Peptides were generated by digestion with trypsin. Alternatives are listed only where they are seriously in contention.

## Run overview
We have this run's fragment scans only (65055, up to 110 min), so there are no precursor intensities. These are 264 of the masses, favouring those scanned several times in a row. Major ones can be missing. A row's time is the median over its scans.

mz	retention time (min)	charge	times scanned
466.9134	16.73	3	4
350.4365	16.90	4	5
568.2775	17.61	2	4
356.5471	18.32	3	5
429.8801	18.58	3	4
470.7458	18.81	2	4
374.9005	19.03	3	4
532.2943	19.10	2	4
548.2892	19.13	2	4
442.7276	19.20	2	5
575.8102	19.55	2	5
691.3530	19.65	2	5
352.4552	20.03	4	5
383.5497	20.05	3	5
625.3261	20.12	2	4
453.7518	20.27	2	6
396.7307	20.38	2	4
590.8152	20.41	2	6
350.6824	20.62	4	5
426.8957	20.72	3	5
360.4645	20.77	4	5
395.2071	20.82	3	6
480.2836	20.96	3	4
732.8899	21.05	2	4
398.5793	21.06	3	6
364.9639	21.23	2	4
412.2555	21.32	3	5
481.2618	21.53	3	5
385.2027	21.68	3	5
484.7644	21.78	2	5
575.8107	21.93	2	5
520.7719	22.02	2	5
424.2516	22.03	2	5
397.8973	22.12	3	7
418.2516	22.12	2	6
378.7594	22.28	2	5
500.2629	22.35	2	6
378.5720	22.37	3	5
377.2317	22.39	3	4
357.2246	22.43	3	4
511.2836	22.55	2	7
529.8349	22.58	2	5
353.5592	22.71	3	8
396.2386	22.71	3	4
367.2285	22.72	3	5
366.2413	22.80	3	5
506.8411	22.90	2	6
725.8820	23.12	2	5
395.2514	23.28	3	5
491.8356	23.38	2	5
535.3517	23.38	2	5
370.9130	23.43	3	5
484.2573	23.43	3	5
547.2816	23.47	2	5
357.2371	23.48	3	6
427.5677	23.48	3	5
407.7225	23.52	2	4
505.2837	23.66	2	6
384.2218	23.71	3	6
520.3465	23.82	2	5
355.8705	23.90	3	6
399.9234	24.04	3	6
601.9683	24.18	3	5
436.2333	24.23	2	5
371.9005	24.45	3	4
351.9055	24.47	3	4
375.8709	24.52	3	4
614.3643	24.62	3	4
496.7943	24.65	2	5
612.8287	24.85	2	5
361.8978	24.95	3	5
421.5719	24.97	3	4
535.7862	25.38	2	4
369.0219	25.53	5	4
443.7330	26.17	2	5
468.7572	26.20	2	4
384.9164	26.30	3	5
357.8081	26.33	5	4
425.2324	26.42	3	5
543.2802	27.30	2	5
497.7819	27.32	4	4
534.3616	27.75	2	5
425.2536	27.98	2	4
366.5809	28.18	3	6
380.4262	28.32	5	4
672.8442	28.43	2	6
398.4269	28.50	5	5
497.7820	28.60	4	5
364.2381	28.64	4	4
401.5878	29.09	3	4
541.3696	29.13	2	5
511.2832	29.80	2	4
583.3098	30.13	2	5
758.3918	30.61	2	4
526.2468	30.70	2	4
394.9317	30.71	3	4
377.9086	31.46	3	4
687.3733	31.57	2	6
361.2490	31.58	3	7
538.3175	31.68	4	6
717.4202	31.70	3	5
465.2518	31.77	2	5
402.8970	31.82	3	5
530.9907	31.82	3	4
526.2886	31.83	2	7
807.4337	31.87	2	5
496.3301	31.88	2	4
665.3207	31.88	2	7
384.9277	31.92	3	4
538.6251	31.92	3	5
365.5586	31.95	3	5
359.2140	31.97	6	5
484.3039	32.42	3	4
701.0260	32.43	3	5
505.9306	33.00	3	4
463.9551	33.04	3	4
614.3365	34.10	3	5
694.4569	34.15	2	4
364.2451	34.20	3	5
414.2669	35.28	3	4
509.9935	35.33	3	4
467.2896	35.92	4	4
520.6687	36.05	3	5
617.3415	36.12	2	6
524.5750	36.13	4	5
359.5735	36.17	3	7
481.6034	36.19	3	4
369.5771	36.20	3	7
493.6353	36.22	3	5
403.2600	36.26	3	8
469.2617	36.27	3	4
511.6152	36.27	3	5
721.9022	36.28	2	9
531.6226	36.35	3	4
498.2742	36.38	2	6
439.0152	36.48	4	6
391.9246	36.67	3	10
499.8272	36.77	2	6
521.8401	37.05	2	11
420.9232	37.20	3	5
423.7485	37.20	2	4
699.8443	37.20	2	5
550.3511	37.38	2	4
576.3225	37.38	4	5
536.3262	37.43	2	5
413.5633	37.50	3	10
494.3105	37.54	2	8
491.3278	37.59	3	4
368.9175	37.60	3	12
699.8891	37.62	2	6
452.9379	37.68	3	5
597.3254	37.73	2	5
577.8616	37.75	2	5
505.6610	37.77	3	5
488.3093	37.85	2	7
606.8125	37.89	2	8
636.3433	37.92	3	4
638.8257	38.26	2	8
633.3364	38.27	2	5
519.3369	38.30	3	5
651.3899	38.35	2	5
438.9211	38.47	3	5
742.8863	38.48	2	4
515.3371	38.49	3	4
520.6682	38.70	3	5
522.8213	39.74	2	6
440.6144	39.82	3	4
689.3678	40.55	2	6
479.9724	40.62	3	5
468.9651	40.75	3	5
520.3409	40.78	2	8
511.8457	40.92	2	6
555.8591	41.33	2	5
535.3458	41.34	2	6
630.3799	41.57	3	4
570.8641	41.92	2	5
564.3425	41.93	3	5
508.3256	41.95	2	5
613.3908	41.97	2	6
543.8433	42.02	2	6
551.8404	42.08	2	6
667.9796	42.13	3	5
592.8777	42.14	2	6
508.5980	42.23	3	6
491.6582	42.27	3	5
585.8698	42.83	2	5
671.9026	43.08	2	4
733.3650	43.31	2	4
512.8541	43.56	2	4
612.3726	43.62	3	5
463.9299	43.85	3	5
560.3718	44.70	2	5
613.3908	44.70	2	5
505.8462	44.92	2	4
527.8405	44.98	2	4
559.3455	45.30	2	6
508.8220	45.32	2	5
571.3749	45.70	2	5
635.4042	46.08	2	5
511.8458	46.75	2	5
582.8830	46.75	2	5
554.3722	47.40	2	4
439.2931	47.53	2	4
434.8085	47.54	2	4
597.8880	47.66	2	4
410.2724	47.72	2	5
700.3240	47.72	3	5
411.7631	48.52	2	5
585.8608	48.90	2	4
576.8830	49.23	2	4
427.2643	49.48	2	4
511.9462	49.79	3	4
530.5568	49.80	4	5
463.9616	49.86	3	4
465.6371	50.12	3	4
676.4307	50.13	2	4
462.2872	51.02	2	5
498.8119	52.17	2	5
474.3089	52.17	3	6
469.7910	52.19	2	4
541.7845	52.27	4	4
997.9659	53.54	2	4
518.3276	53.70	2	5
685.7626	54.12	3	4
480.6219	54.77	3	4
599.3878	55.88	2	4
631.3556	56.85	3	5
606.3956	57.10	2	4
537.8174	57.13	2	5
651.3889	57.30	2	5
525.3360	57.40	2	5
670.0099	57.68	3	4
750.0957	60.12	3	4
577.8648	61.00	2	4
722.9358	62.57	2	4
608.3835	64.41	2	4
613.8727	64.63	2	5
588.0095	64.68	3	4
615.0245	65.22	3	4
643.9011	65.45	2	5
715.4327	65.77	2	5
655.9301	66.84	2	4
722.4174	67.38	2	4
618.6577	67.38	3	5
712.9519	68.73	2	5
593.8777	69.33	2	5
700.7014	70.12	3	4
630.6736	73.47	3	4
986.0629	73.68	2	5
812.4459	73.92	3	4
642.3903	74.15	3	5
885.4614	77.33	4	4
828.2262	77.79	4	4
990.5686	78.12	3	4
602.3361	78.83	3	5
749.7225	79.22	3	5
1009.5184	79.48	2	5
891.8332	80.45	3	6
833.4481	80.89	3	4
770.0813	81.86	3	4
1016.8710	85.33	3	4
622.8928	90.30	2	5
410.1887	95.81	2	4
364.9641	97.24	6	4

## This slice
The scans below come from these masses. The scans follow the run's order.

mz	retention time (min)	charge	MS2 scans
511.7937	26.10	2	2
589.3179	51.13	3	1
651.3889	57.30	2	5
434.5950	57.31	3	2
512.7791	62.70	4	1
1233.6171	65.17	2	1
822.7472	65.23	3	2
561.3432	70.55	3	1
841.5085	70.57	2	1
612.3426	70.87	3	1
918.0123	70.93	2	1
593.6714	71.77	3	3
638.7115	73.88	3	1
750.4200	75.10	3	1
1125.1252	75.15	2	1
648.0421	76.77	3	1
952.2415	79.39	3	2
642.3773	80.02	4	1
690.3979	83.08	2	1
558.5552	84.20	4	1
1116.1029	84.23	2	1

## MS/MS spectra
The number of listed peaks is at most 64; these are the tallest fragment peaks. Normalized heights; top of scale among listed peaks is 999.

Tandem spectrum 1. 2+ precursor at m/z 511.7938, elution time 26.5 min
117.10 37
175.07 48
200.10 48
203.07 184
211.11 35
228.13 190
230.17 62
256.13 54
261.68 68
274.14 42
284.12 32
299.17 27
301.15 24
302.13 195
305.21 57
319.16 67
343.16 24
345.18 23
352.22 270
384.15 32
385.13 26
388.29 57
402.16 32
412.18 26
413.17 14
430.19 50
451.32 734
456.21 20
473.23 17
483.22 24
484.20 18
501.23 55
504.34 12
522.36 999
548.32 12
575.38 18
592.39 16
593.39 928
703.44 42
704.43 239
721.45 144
Best candidate: SDVQAAK[TMTpro]
Probability: 0.99
Interpreted peaks:
- y_2, 522.36
- y_3, 593.39
- y_1, 451.32
- y_4-NH3, 704.43
- b_3, 302.13
- internal VQ, 228.13
- b_2, 203.07
- y_4, 721.45
- cleaved tag, 305.21
- b_5, 501.23
- b_4, 430.19
- a_2, 175.07
- internal QA, 200.10
- y_4-H2O, 703.44
- a_3, 274.14
- b_3-H2O, 284.12
- internal VQA, 299.17
- b_4-H2O, 412.18
- internal DVQ, 343.16
- b_5-H2O, 483.22
- b_5-NH3, 484.20
- y_3-H2O, 575.38
- a_5, 473.23
- b_4-NH3, 413.17
- y_2-H2O, 504.34

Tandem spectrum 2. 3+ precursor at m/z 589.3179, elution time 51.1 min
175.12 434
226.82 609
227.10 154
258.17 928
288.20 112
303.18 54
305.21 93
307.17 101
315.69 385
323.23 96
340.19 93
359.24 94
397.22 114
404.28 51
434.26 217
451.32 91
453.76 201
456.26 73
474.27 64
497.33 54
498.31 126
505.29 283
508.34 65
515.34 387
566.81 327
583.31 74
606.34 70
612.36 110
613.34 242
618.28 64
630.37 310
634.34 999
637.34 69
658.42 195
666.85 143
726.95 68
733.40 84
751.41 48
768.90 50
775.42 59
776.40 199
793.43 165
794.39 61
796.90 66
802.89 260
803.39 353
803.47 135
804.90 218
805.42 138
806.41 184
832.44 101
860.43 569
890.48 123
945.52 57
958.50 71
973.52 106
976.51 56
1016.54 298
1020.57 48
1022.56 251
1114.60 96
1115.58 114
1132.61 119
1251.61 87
Best candidate: [TMTpro]-EAEPEIYN[Deamidated]AIRR
Probability: 0.99
Interpreted peaks:
- b_3, 634.34
- y_4²⁺, 258.17
- b_5, 860.43
- y_1, 175.12
- y_4, 515.34
- y_5²⁺, 315.69
- y_9²⁺, 566.81
- y_5, 630.37
- b_2, 505.29
- y_5-NH3, 613.34
- b_1, 434.26
- y_7²⁺, 453.76
- y_6-NH3, 776.40
- y_6, 793.43
- internal EP, 227.10
- y_11²⁺, 666.85
- y_4-NH3, 498.31
- y_9, 1132.61
- y_9-NH3, 1115.58
- y_6²⁺, 397.22
- b_6, 973.52
- y_5-NH3²⁺, 307.17
- a_5, 832.44
- y_9-H2O, 1114.60
- internal PEI, 340.19
- cleaved tag, 305.21
- b_8, 1251.61
- precursor-H2O³⁺, 583.31
- internal N[Deamidated]AIR, 456.26
- a_3, 606.34
- internal PEIYN[Deamidated], 618.28
- a_6, 945.52
- y_4-H2O, 497.33

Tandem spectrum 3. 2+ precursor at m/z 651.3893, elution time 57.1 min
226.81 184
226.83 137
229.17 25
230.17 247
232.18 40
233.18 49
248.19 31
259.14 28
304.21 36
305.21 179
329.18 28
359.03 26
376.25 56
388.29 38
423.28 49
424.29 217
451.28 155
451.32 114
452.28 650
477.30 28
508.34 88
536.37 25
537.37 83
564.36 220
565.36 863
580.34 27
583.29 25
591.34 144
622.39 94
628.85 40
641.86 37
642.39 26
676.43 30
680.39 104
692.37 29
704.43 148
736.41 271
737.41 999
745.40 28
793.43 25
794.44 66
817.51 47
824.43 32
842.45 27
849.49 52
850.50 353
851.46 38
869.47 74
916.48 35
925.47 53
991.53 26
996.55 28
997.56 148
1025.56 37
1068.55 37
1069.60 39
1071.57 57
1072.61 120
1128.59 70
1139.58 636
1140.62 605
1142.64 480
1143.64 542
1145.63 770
Best candidate: [TMTpro]-FIGDGGK[TMTpro]
Probability: 0.99
Interpreted peaks:
- b_4, 737.41
- b_2, 565.36
- b_1, 452.28
- y_6, 850.50
- a_1, 424.29
- cleaved tag, 305.21
- y_1, 451.32
- y_4, 680.39
- b_3, 622.39
- y_2, 508.34
- a_2, 537.37
- b_5, 794.44
- b_6, 851.46
- precursor-H2O²⁺, 642.39

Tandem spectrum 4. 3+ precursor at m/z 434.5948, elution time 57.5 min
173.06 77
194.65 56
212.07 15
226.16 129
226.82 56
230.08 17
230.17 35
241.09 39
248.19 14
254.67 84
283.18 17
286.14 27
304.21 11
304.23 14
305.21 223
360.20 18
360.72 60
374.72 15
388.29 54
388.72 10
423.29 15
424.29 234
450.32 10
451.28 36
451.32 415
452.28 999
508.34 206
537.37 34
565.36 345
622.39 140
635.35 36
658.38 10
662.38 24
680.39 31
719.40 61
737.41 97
Same neutral mass as scan 3, at another charge and at about the same time. Shared peaks include that scan's b_1, b_2, b_3, b_4, y_1, y_2 and y_4.
Best candidate: [TMTpro]-FIGDGGK[TMTpro]
Probability: 0.99
Interpreted peaks:
- b_1, 452.28
- y_1, 451.32
- b_2, 565.36
- a_1, 424.29
- cleaved tag, 305.21
- y_2, 508.34
- b_3, 622.39
- y_1²⁺, 226.16
- b_4, 737.41
- y_2²⁺, 254.67
- internal GD, 173.06
- b_4-H2O, 719.40
- a_2, 537.37
- y_4, 680.39
- internal IGD, 286.14
- y_4-H2O, 662.38
- y_5-H2O²⁺, 360.20
- internal GDG, 230.08
- y_3²⁺, 283.18

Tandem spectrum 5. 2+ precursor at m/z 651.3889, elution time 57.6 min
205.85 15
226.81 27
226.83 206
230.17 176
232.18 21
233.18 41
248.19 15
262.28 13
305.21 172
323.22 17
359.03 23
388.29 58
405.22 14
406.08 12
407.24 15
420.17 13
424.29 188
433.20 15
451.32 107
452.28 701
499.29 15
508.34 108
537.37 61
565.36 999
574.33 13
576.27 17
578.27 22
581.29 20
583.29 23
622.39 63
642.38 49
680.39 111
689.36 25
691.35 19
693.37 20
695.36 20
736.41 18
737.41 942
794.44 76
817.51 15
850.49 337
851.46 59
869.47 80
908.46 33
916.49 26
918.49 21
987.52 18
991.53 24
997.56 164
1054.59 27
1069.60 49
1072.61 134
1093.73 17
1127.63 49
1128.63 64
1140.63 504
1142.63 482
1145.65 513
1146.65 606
The same neutral mass as scan 4, in a different charge state and at about the same time. Recurring here: scan 4's b_1, b_2, b_3, b_4, y_1, y_2 and y_4.
Best candidate: [TMTpro]-FIGDGGK[TMTpro]
Probability: 0.99
Interpreted peaks:
- b_2, 565.36
- b_4, 737.41
- b_1, 452.28
- y_6, 850.49
- a_1, 424.29
- cleaved tag, 305.21
- y_4, 680.39
- y_2, 508.34
- y_1, 451.32
- b_5, 794.44
- b_3, 622.39
- a_2, 537.37
- b_6, 851.46
- precursor-H2O²⁺, 642.38

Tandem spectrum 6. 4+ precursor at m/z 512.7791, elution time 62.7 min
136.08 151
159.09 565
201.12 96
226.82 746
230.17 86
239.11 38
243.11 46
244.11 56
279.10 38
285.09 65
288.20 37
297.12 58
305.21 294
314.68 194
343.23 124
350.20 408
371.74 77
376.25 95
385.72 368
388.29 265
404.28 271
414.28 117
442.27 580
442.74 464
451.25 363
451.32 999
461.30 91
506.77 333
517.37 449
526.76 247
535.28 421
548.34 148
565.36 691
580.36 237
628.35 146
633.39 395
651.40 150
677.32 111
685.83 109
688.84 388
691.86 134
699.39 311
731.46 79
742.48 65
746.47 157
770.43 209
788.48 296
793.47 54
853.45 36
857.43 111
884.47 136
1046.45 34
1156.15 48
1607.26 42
Best candidate: [TMTpro]-HWAANQGWDLNK[TMTpro]
Probability: 0.99
Interpreted peaks:
- y_1, 451.32
- y_2, 565.36
- b_1, 442.27
- imm(W), 159.09
- b_5²⁺, 442.74
- b_7²⁺, 535.28
- b_3²⁺, 350.20
- b_4²⁺, 385.72
- b_6²⁺, 506.77
- b_3, 699.39
- cleaved tag, 305.21
- b_7-NH3²⁺, 526.76
- b_4, 770.43
- b_2²⁺, 314.68
- y_2-NH3, 548.34
- b_2, 628.35
- b_5, 884.47
- a_1, 414.28
- b_9-NH3²⁺, 677.32
- b_9²⁺, 685.83
- internal GW, 244.11
- y_4, 793.47
- internal NQ, 243.11

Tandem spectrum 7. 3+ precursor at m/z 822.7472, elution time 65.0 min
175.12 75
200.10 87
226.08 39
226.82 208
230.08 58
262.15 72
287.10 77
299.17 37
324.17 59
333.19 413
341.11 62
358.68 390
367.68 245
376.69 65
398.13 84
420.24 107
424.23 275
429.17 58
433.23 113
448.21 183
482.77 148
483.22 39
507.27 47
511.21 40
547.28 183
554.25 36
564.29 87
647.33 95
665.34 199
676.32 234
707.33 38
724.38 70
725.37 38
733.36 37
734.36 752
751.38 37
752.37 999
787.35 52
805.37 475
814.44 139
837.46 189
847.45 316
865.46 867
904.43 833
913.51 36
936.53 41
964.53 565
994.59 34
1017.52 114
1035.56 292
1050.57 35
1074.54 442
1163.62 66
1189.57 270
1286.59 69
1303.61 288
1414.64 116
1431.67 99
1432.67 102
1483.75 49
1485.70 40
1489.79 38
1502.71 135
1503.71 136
Best candidate: [TMTpro]-DSGTSIVAQNDGIVEEVDASR
Probability: 0.99
Interpreted peaks:
- b_5, 752.37
- b_6, 865.46
- y_8, 904.43
- b_5-H2O, 734.36
- b_7, 964.53
- y_7, 805.37
- y_10, 1074.54
- y_3, 333.19
- b_6-H2O, 847.45
- b_8, 1035.56
- y_12, 1303.61
- y_11, 1189.57
- y_6, 676.32
- b_4, 665.34
- a_6, 837.46
- y_4, 448.21
- y_5, 547.28
- y_14 M+1, 1503.71
- y_14, 1502.71
- y_13-NH3, 1414.64
- y_9, 1017.52
- b_1, 420.24
- b_12-NH3, 1432.67
- y_13, 1431.67
- b_4-H2O, 647.33
- internal AQ, 200.10
- b_3, 564.29
- internal NDG, 287.10
- y_1, 175.12
- y_2, 262.15
- a_5, 724.38
- y_12-NH3, 1286.59
- b_9, 1163.62
- internal ND, 230.08
- internal AQND, 429.17
- y_7-H2O, 787.35
- b_2, 507.27
- a_7, 936.53
- y_13-H2O²⁺, 707.33
- internal VAQ, 299.17

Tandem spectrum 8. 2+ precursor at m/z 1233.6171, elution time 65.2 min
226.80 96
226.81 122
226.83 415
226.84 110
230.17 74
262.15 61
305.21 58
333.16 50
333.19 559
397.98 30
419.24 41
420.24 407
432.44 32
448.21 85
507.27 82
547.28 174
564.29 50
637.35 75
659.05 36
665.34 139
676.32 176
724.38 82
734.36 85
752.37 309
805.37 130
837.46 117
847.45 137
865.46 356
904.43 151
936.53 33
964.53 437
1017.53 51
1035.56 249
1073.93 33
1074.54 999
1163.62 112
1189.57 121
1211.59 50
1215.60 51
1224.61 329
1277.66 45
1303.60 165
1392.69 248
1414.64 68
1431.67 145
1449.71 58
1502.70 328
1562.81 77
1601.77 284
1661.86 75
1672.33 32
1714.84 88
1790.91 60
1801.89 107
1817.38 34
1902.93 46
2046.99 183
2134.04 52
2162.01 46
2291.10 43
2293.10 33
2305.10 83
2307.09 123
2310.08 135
The same neutral mass as scan 7, in a different charge state and at about the same time. Shared peaks include scan 7's y_6, y_7, y_8, y_10, y_11, y_12, y_13 and y_14.
Best candidate: [TMTpro]-DSGTSIVAQNDGIVEEVDASR
Probability: 0.99
Interpreted peaks:
- y_10, 1074.54
- y_3, 333.19
- b_7, 964.53
- b_1, 420.24
- b_6, 865.46
- precursor-H2O²⁺, 1224.61
- y_14, 1502.70
- b_5, 752.37
- y_15, 1601.77
- b_8, 1035.56
- b_11, 1392.69
- y_20, 2046.99
- y_6, 676.32
- y_5, 547.28
- y_12, 1303.60
- y_8, 904.43
- y_13, 1431.67
- b_4, 665.34
- b_6-H2O, 847.45
- y_7, 805.37
- y_11, 1189.57
- a_6, 837.46
- b_9, 1163.62
- y_17, 1801.89
- y_16, 1714.84
- y_4, 448.21
- b_5-H2O, 734.36
- a_5, 724.38
- b_2, 507.27
- b_13, 1562.81
- a_4, 637.35
- b_14, 1661.86
- y_13-NH3, 1414.64
- y_2, 262.15
- b_15, 1790.91
- b_12, 1449.71
- cleaved tag, 305.21
- b_18, 2134.04
- b_3, 564.29
- y_18, 1902.93
- b_10, 1277.66
- a_7, 936.53

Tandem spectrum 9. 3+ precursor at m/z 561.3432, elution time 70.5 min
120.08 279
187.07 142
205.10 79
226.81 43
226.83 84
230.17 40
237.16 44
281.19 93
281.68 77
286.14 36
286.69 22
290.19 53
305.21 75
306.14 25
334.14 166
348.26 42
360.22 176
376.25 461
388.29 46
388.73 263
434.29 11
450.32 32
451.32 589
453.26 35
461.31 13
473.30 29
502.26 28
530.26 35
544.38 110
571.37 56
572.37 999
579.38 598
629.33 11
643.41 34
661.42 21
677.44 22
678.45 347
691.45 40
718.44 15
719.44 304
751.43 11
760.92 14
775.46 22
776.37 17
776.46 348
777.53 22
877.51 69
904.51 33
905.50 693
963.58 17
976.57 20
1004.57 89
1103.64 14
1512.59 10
Best candidate: [TMTpro]-APVFGEVVQK[TMTpro]
Probability: 0.99
Interpreted peaks:
- b_3, 572.37
- b_6, 905.50
- y_2, 579.38
- y_1, 451.32
- b_1, 376.25
- b_5, 776.46
- y_3, 678.45
- b_4, 719.44
- imm(F), 120.08
- internal FGE, 334.14
- internal GE, 187.07
- a_3, 544.38
- b_7, 1004.57
- internal FG, 205.10
- y_2-NH3²⁺, 281.68
- cleaved tag, 305.21
- a_6, 877.51
- y_2²⁺, 290.19
- a_1, 348.26
- a_4, 691.45
- internal GEV, 286.14
- internal PVFGE, 530.26
- b_2, 473.30
- y_3-NH3, 661.42
- a_7, 976.57
- y_6, 963.58
- b_8, 1103.64
- y_1-NH3, 434.29
- internal PVFGEV, 629.33

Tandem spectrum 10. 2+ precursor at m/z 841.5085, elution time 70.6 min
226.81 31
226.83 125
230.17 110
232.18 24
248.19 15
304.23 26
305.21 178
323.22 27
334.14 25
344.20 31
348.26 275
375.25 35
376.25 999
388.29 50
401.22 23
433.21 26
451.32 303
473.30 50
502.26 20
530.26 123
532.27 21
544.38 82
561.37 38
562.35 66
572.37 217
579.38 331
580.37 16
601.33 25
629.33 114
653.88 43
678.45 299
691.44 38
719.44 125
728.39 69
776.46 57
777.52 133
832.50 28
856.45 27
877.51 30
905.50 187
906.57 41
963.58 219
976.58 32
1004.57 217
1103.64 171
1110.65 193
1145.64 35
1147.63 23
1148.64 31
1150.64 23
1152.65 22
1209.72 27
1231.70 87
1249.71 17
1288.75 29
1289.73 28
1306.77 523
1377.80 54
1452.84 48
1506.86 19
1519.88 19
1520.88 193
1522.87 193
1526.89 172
Same neutral mass as scan 9, in a different charge state and at about the same time. The peaks in common include that scan's b_5, b_6, b_7, b_8, y_1, y_2, y_3 and y_6.
Best candidate: [TMTpro]-APVFGEVVQK[TMTpro]
Probability: 0.99
Interpreted peaks:
- b_1, 376.25
- y_9, 1306.77
- y_2, 579.38
- y_1, 451.32
- y_3, 678.45
- a_1, 348.26
- y_6, 963.58
- b_3, 572.37
- b_7, 1004.57
- y_7, 1110.65
- b_6, 905.50
- cleaved tag, 305.21
- b_8, 1103.64
- y_4, 777.52
- b_4, 719.44
- internal PVFGE, 530.26
- internal PVFGEV, 629.33
- b_9, 1231.70
- a_3, 544.38
- y_2-NH3, 562.35
- b_5, 776.46
- b_2, 473.30
- y_9²⁺, 653.88
- a_4, 691.44
- y_2-H2O, 561.37
- a_7, 976.58
- internal PVF, 344.20
- a_6, 877.51
- y_9-H2O, 1288.75
- precursor-H2O²⁺, 832.50
- y_9-NH3, 1289.73
- y_8, 1209.72
- internal VFGE, 433.21
- internal FGE, 334.14
- internal PVFG, 401.22

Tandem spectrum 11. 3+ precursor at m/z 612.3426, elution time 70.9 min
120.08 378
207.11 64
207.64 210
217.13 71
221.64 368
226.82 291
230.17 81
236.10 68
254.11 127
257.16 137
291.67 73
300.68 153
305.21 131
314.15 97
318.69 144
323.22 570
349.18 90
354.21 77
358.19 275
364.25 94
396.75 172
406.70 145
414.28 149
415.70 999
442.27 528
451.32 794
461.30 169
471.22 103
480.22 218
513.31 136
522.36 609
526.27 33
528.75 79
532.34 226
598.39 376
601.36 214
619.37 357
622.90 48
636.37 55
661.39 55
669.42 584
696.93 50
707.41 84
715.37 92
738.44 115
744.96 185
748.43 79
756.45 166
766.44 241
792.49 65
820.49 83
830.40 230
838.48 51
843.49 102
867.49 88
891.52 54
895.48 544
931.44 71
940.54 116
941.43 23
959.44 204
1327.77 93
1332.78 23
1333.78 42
Best candidate: [TMTpro]-GVASFEPSSFAK[TMTpro]
Probability: 0.99
Interpreted peaks:
- y_1, 451.32
- y_2, 522.36
- y_3, 669.42
- b_6, 895.48
- imm(F), 120.08
- b_4, 619.37
- b_5, 766.44
- b_3, 532.34
- b_4-H2O, 601.36
- b_2, 461.30
- y_4, 756.45
- cleaved tag, 305.21
- y_6, 940.54
- y_4-H2O, 738.44
- y_5, 843.49
- a_6, 867.49
- b_5-H2O, 748.43

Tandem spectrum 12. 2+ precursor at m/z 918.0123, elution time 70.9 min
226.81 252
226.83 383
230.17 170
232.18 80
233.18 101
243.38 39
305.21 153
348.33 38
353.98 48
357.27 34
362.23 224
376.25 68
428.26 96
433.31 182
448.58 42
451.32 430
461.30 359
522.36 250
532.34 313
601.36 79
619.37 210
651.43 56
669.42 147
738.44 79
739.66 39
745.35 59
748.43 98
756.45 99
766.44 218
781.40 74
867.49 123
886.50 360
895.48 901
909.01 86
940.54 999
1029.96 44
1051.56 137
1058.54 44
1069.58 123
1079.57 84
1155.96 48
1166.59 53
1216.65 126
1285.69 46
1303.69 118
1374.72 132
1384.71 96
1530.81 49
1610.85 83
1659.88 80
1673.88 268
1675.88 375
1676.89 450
Same neutral mass as scan 11, at another charge and at about the same time. Recurring here: that scan's b_4, b_5, b_6, y_1, y_2, y_3, y_4 and y_6.
Best candidate: [TMTpro]-GVASFEPSSFAK[TMTpro]
Probability: 0.99
Interpreted peaks:
- y_6, 940.54
- b_6, 895.48
- y_1, 451.32
- b_2, 461.30
- b_3, 532.34
- y_2, 522.36
- b_1, 362.23
- b_5, 766.44
- b_4, 619.37
- a_2, 433.31
- cleaved tag, 305.21
- y_3, 669.42
- y_7-H2O, 1051.56
- y_10, 1374.72
- y_8, 1216.65
- y_7, 1069.58
- a_6, 867.49
- y_9, 1303.69
- y_4, 756.45
- b_5-H2O, 748.43
- b_11, 1384.71
- precursor-H2O²⁺, 909.01
- b_8, 1079.57
- y_4-H2O, 738.44
- b_4-H2O, 601.36
- b_9, 1166.59

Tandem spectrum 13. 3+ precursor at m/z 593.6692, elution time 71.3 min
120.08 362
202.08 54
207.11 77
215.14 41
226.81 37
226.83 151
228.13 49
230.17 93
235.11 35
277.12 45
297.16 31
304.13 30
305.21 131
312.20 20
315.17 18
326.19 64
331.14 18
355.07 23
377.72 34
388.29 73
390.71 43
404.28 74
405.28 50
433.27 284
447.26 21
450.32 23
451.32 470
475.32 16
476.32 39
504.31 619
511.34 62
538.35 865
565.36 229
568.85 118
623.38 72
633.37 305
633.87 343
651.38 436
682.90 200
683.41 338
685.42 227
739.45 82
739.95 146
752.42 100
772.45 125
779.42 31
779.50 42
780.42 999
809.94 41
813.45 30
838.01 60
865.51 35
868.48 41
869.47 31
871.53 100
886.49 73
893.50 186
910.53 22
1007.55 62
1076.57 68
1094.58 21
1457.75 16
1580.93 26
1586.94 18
Best candidate: [TMTpro]-QAFELNSFSK[TMTpro]
Probability: 0.99
Interpreted peaks:
- b_4, 780.42
- y_2, 538.35
- b_2, 504.31
- y_1, 451.32
- b_3, 651.38
- imm(F), 120.08
- b_3-H2O, 633.37
- b_1, 433.27
- y_3, 685.42
- b_5, 893.50
- cleaved tag, 305.21
- y_4, 772.45
- a_4, 752.42
- internal SF-CO, 207.11
- y_5, 886.49
- a_3, 623.38
- b_7-H2O, 1076.57
- b_6, 1007.55
- internal NS, 202.08
- a_1, 405.28
- internal LN, 228.13
- internal FE, 277.12
- y_5-H2O, 868.48
- a_2, 476.32
- a_5, 865.51
- internal SF, 235.11
- y_4-H2O²⁺, 377.72
- internal LNS-H2O, 297.16
- y_5-NH3, 869.47
- b_7, 1094.58
- internal LNS, 315.17

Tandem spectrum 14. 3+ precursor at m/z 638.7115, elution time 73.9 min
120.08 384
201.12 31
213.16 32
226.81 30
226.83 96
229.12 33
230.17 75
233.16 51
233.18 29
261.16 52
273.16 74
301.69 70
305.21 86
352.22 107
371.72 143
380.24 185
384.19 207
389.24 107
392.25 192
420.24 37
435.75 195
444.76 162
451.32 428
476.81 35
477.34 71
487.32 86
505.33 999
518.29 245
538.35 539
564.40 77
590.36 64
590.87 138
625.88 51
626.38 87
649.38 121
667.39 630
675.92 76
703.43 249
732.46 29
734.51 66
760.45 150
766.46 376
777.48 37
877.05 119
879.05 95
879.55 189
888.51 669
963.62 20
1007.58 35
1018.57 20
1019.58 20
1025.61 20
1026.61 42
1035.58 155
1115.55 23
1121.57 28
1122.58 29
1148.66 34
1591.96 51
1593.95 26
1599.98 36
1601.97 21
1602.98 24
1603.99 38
Best candidate: [TMTpro]-SIPTGQFLVESK[TMTpro]
Probability: 0.99
Interpreted peaks:
- b_2, 505.33
- b_6, 888.51
- y_3, 667.39
- y_2, 538.35
- y_1, 451.32
- imm(F), 120.08
- y_4, 766.46
- b_4, 703.43
- internal PTGQ, 384.19
- b_1, 392.25
- y_5, 879.55
- b_7, 1035.58
- b_5, 760.45
- y_3-H2O, 649.38
- b_2-H2O, 487.32
- cleaved tag, 305.21
- a_2, 477.34
- internal FL, 261.16
- internal FL-CO, 233.16
- y_6, 1026.61
- a_7, 1007.58
- b_8, 1148.66
- internal VE, 229.12
- internal LV, 213.16
- internal VE-CO, 201.12
- a_5, 732.46

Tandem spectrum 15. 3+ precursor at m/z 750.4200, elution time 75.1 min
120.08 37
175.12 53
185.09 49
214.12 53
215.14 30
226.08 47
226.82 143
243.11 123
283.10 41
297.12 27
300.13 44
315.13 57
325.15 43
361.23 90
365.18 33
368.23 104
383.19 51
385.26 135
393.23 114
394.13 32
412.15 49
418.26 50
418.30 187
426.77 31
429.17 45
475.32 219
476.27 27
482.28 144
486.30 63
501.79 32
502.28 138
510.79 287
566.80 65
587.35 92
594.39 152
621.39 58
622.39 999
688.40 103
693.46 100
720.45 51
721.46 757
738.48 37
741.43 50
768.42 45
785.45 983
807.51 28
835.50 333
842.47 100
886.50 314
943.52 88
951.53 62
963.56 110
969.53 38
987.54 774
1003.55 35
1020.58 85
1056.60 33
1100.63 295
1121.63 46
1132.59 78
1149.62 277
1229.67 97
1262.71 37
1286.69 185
Best candidate: [TMTpro]-LGFVNQGEITTPTTTPIR
Probability: 0.99
Interpreted peaks:
- b_3, 622.39
- y_7, 785.45
- y_9, 987.54
- b_4, 721.46
- b_5, 835.50
- y_8, 886.50
- y_10, 1100.63
- b_8, 1149.62
- b_2, 475.32
- b_1, 418.30
- y_12, 1286.69
- a_3, 594.39
- y_3, 385.26
- internal NQ, 243.11
- y_7²⁺, 393.23
- b_6, 963.56
- y_3-NH3, 368.23
- y_6, 688.40
- a_4, 693.46
- y_11, 1229.67
- y_5, 587.35
- b_7, 1020.58
- b_8-NH3, 1132.59
- y_4, 486.30
- internal QGE, 315.13
- internal VN, 214.12
- y_1, 175.12
- a_8, 1121.63
- internal NQGE, 429.17
- y_7-NH3, 768.42
- internal NQG, 300.13
- y_9-H2O, 969.53
- b_9, 1262.71
- imm(F), 120.08
- b_7-NH3, 1003.55
- internal IT, 215.14
- a_5, 807.51
- internal QGE-H2O, 297.12

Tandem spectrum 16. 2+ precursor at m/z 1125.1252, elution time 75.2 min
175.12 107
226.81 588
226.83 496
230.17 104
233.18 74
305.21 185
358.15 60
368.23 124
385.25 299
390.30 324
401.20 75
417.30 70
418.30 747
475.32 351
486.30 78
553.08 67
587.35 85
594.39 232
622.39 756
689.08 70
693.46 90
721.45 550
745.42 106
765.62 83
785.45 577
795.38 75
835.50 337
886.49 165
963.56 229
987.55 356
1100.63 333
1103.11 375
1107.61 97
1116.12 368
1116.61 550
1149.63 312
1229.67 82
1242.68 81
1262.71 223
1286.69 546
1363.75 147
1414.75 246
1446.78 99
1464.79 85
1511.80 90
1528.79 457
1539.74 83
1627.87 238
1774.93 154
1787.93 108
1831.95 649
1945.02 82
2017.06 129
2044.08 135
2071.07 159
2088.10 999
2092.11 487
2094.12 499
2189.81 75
Same neutral mass as scan 15, at another charge and at about the same time. The peaks in common include that scan's y_4, y_5, y_7, y_8, y_9, y_10, y_11 and y_12.
Best candidate: [TMTpro]-LGFVNQGEITTPTTTPIR
Probability: 0.99
Interpreted peaks:
- b_3, 622.39
- b_1, 418.30
- y_17, 1831.95
- y_7, 785.45
- precursor-NH3²⁺, 1116.61
- b_4, 721.45
- y_12, 1286.69
- y_14, 1528.79
- precursor-H2O²⁺, 1116.12
- y_9, 987.55
- b_2, 475.32
- b_5, 835.50
- y_10, 1100.63
- a_1, 390.30
- b_8, 1149.63
- y_3, 385.25
- y_13, 1414.75
- y_15, 1627.87
- a_3, 594.39
- b_6, 963.56
- b_9, 1262.71
- cleaved tag, 305.21
- y_8, 886.49
- y_16, 1774.93
- b_10, 1363.75
- y_3-NH3, 368.23
- y_1, 175.12
- b_11-H2O, 1446.78
- a_4, 693.46
- b_11, 1464.79
- y_5, 587.35
- b_16-NH3, 1945.02
- y_11, 1229.67
- y_4, 486.30
- internal GEIT, 401.20

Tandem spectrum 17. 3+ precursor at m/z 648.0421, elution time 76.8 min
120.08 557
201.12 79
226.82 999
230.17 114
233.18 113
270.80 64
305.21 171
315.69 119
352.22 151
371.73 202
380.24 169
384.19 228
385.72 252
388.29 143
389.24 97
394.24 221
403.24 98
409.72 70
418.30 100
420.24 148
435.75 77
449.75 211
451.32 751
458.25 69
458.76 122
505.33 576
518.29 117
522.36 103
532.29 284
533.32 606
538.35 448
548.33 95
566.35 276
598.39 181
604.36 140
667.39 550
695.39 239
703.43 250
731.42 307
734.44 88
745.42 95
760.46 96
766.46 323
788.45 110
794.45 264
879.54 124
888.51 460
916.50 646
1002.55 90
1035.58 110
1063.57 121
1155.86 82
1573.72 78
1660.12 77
Relative to scan 14, this peptide measures about 27.99 Da heavier. Shared peaks include scan 14's y_1, y_2, y_3, y_4 and y_5. Moved by the same mass: scan 14's b_1 to 420.24, b_2 to 533.32, b_4 to 731.42, b_5 to 788.45, b_6 to 916.50.
Best candidate: [TMTpro]-S[Formyl]IPTGQFLVESK[TMTpro]
Probability: 0.90
Interpreted peaks:
- y_1, 451.32
- b_6, 916.50
- b_2, 533.32
- a_2, 505.33
- imm(F), 120.08
- y_3, 667.39
- a_6, 888.51
- y_2, 538.35
- y_4, 766.46
- b_4, 731.42
- a_4, 703.43
- internal PTGQ, 384.19
- cleaved tag, 305.21
- b_1, 420.24
- y_5, 879.54
- b_7, 1063.57
- a_7, 1035.58
- b_5, 788.45

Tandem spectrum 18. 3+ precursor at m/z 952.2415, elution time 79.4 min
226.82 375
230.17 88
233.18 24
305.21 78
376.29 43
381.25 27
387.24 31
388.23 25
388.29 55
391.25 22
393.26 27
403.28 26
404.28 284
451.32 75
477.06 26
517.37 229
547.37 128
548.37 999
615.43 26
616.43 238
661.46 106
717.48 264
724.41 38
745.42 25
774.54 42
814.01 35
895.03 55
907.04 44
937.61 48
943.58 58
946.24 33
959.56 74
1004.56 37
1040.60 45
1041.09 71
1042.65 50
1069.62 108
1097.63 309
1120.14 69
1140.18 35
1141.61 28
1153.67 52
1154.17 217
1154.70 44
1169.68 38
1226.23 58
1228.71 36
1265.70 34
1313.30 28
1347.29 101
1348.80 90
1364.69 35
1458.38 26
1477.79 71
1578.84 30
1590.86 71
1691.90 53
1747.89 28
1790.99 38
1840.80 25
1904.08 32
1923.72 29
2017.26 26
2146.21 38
Best candidate: [TMTpro]-VIVTPEVGEQK[TMTpro]EYLIPK[TMTpro]
Probability: 0.99
Interpreted peaks:
- y_2, 548.37
- b_14²⁺, 1097.63
- b_1, 404.28
- b_4, 717.48
- b_3, 616.43
- b_2, 517.37
- b_15²⁺, 1154.17
- y_13²⁺, 1069.62
- y_3, 661.46
- cleaved tag, 305.21
- y_1, 451.32
- b_12²⁺, 959.56
- b_13²⁺, 1041.09
- y_14²⁺, 1120.14
- y_16²⁺, 1226.23
- b_6, 943.58
- b_11²⁺, 895.03
- b_7, 1042.65
- y_5, 937.61
- y_10²⁺, 907.04
- a_1, 376.29
- y_4, 774.54
- y_15²⁺, 1169.68
- b_9, 1228.71
- y_8²⁺, 814.01
- precursor-H2O³⁺, 946.24

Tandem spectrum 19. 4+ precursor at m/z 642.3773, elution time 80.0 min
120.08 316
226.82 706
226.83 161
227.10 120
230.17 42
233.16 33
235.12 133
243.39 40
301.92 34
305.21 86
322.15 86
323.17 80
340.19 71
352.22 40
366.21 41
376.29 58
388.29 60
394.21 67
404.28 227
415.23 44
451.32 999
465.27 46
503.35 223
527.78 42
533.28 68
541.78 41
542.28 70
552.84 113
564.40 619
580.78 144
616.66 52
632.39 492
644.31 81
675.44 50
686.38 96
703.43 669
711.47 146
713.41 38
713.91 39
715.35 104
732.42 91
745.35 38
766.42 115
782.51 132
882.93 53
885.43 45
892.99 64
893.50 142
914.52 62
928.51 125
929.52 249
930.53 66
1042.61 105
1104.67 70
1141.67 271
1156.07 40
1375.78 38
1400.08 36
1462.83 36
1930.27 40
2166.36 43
Best candidate: [TMTpro]-VVEAPELVPHSPPQAFLK[TMTpro]
Probability: 0.99
Interpreted peaks:
- y_1, 451.32
- b_4, 703.43
- y_2, 564.40
- b_3, 632.39
- imm(F), 120.08
- b_8, 1141.67
- b_6, 929.52
- b_1, 404.28
- b_2, 503.35
- y_3, 711.47
- internal PH, 235.12
- y_4, 782.51
- b_15²⁺, 928.51
- internal PE, 227.10
- y_7²⁺, 552.84
- b_7, 1042.61
- cleaved tag, 305.21
- internal PHS, 322.15
- internal PHSPPQ, 644.31
- internal PPQ, 323.17
- internal PEL, 340.19
- y_7, 1104.67
- internal PPQA, 394.21
- b_14²⁺, 892.99
- a_1, 376.29
- a_4, 675.44
- y_10²⁺ M+1, 713.91
- b_10, 1375.78
- y_10²⁺, 713.41

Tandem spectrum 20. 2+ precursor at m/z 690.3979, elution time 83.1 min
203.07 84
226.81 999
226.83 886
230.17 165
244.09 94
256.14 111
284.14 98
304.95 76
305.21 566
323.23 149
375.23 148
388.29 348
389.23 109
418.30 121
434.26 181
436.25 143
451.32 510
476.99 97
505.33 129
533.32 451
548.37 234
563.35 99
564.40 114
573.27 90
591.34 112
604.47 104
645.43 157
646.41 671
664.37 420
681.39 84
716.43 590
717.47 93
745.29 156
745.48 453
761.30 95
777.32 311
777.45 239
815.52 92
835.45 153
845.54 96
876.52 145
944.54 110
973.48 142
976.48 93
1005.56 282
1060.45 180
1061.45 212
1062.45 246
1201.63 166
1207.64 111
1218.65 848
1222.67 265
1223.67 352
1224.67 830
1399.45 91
Best candidate: [TMTpro]-MLDIVELSR
Probability: 0.98
Interpreted peaks:
- y_6, 716.43
- cleaved tag, 305.21
- b_3, 664.37
- b_6, 1005.56
- b_4, 777.45
- y_3, 375.23
- b_5, 876.52
- b_1, 436.25
- y_8, 944.54
- precursor-H2O²⁺, 681.39

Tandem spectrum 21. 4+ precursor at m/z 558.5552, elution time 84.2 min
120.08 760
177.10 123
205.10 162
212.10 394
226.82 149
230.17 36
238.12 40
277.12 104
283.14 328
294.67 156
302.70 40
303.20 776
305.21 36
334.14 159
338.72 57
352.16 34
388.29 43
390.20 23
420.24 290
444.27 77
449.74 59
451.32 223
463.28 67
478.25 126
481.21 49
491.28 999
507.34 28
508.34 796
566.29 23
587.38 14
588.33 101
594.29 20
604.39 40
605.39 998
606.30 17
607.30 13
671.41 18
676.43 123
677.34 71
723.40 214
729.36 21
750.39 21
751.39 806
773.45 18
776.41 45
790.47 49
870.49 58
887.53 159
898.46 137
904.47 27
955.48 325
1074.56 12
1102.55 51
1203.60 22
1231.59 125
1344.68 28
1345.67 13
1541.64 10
Best candidate: [TMTpro]-DAPYFGFEIPNAPGK[TMTpro]
Probability: 0.99
Interpreted peaks:
- b_2, 491.28
- y_3, 605.39
- b_4, 751.39
- y_2, 508.34
- y_3²⁺, 303.20
- imm(F), 120.08
- internal PN, 212.10
- internal PNA, 283.14
- b_6, 955.48
- b_1, 420.24
- y_1, 451.32
- a_4, 723.40
- internal FG, 205.10
- internal GFE, 334.14
- y_6, 887.53
- b_5, 898.46
- b_8, 1231.59
- internal FG-CO, 177.10
- y_4, 676.43
- internal FE, 277.12
- b_3, 588.33
- y_6²⁺, 444.27
- a_2, 463.28
- y_4²⁺, 338.72
- b_7, 1102.55
- internal FGFE, 481.21
- y_5, 790.47
- cleaved tag, 305.21
- internal FGF, 352.16
- b_9, 1344.68
- internal FEI, 390.20
- a_8, 1203.60
- y_5-NH3, 773.45
- y_3-H2O, 587.38
- a_7, 1074.56

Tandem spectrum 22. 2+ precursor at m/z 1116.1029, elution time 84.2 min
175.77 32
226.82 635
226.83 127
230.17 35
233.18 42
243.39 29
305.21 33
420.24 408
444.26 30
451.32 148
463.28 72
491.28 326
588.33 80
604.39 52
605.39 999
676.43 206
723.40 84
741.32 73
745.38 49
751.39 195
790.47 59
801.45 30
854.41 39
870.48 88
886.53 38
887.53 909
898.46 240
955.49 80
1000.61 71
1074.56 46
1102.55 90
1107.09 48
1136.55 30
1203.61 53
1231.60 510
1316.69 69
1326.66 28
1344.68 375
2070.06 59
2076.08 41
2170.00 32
Same neutral mass as scan 21, at another charge and at about the same time. Shared peaks include that scan's b_7, b_8, b_9, y_1, y_3, y_4, y_5 and y_6.
Best candidate: [TMTpro]-DAPYFGFEIPNAPGK[TMTpro]
Probability: 0.99
Interpreted peaks:
- y_3, 605.39
- y_6, 887.53
- b_8, 1231.60
- b_1, 420.24
- b_9, 1344.68
- b_2, 491.28
- b_5, 898.46
- y_4, 676.43
- b_4, 751.39
- y_1, 451.32
- b_7, 1102.55
- a_4, 723.40
- b_3, 588.33
- b_6, 955.49
- internal PYFGFE, 741.32
- a_2, 463.28
- y_7, 1000.61
- a_9, 1316.69
- y_5, 790.47
- a_8, 1203.61
- precursor-H2O²⁺, 1107.09
- a_7, 1074.56
- cleaved tag, 305.21
- b_9-H2O, 1326.66

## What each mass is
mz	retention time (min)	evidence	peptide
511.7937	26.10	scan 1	SDVQAAK[TMTpro]
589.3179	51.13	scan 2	[TMTpro]-EAEPEIYN[Deamidated]AIRR
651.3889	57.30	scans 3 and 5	[TMTpro]-FIGDGGK[TMTpro]
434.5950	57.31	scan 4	[TMTpro]-FIGDGGK[TMTpro]
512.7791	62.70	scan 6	[TMTpro]-HWAANQGWDLNK[TMTpro]
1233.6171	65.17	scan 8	[TMTpro]-DSGTSIVAQNDGIVEEVDASR
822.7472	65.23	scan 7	[TMTpro]-DSGTSIVAQNDGIVEEVDASR
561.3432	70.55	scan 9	[TMTpro]-APVFGEVVQK[TMTpro]
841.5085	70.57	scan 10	[TMTpro]-APVFGEVVQK[TMTpro]
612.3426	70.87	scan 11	[TMTpro]-GVASFEPSSFAK[TMTpro]
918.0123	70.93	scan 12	[TMTpro]-GVASFEPSSFAK[TMTpro]
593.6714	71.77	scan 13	[TMTpro]-QAFELNSFSK[TMTpro]
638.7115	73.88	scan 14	[TMTpro]-SIPTGQFLVESK[TMTpro]
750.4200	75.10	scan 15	[TMTpro]-LGFVNQGEITTPTTTPIR
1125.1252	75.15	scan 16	[TMTpro]-LGFVNQGEITTPTTTPIR
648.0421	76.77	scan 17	[TMTpro]-S[Formyl]IPTGQFLVESK[TMTpro]
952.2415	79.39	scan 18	[TMTpro]-VIVTPEVGEQK[TMTpro]EYLIPK[TMTpro]
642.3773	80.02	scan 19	[TMTpro]-VVEAPELVPHSPPQAFLK[TMTpro]
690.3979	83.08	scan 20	[TMTpro]-MLDIVELSR
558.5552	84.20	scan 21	[TMTpro]-DAPYFGFEIPNAPGK[TMTpro]
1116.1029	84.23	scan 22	[TMTpro]-DAPYFGFEIPNAPGK[TMTpro]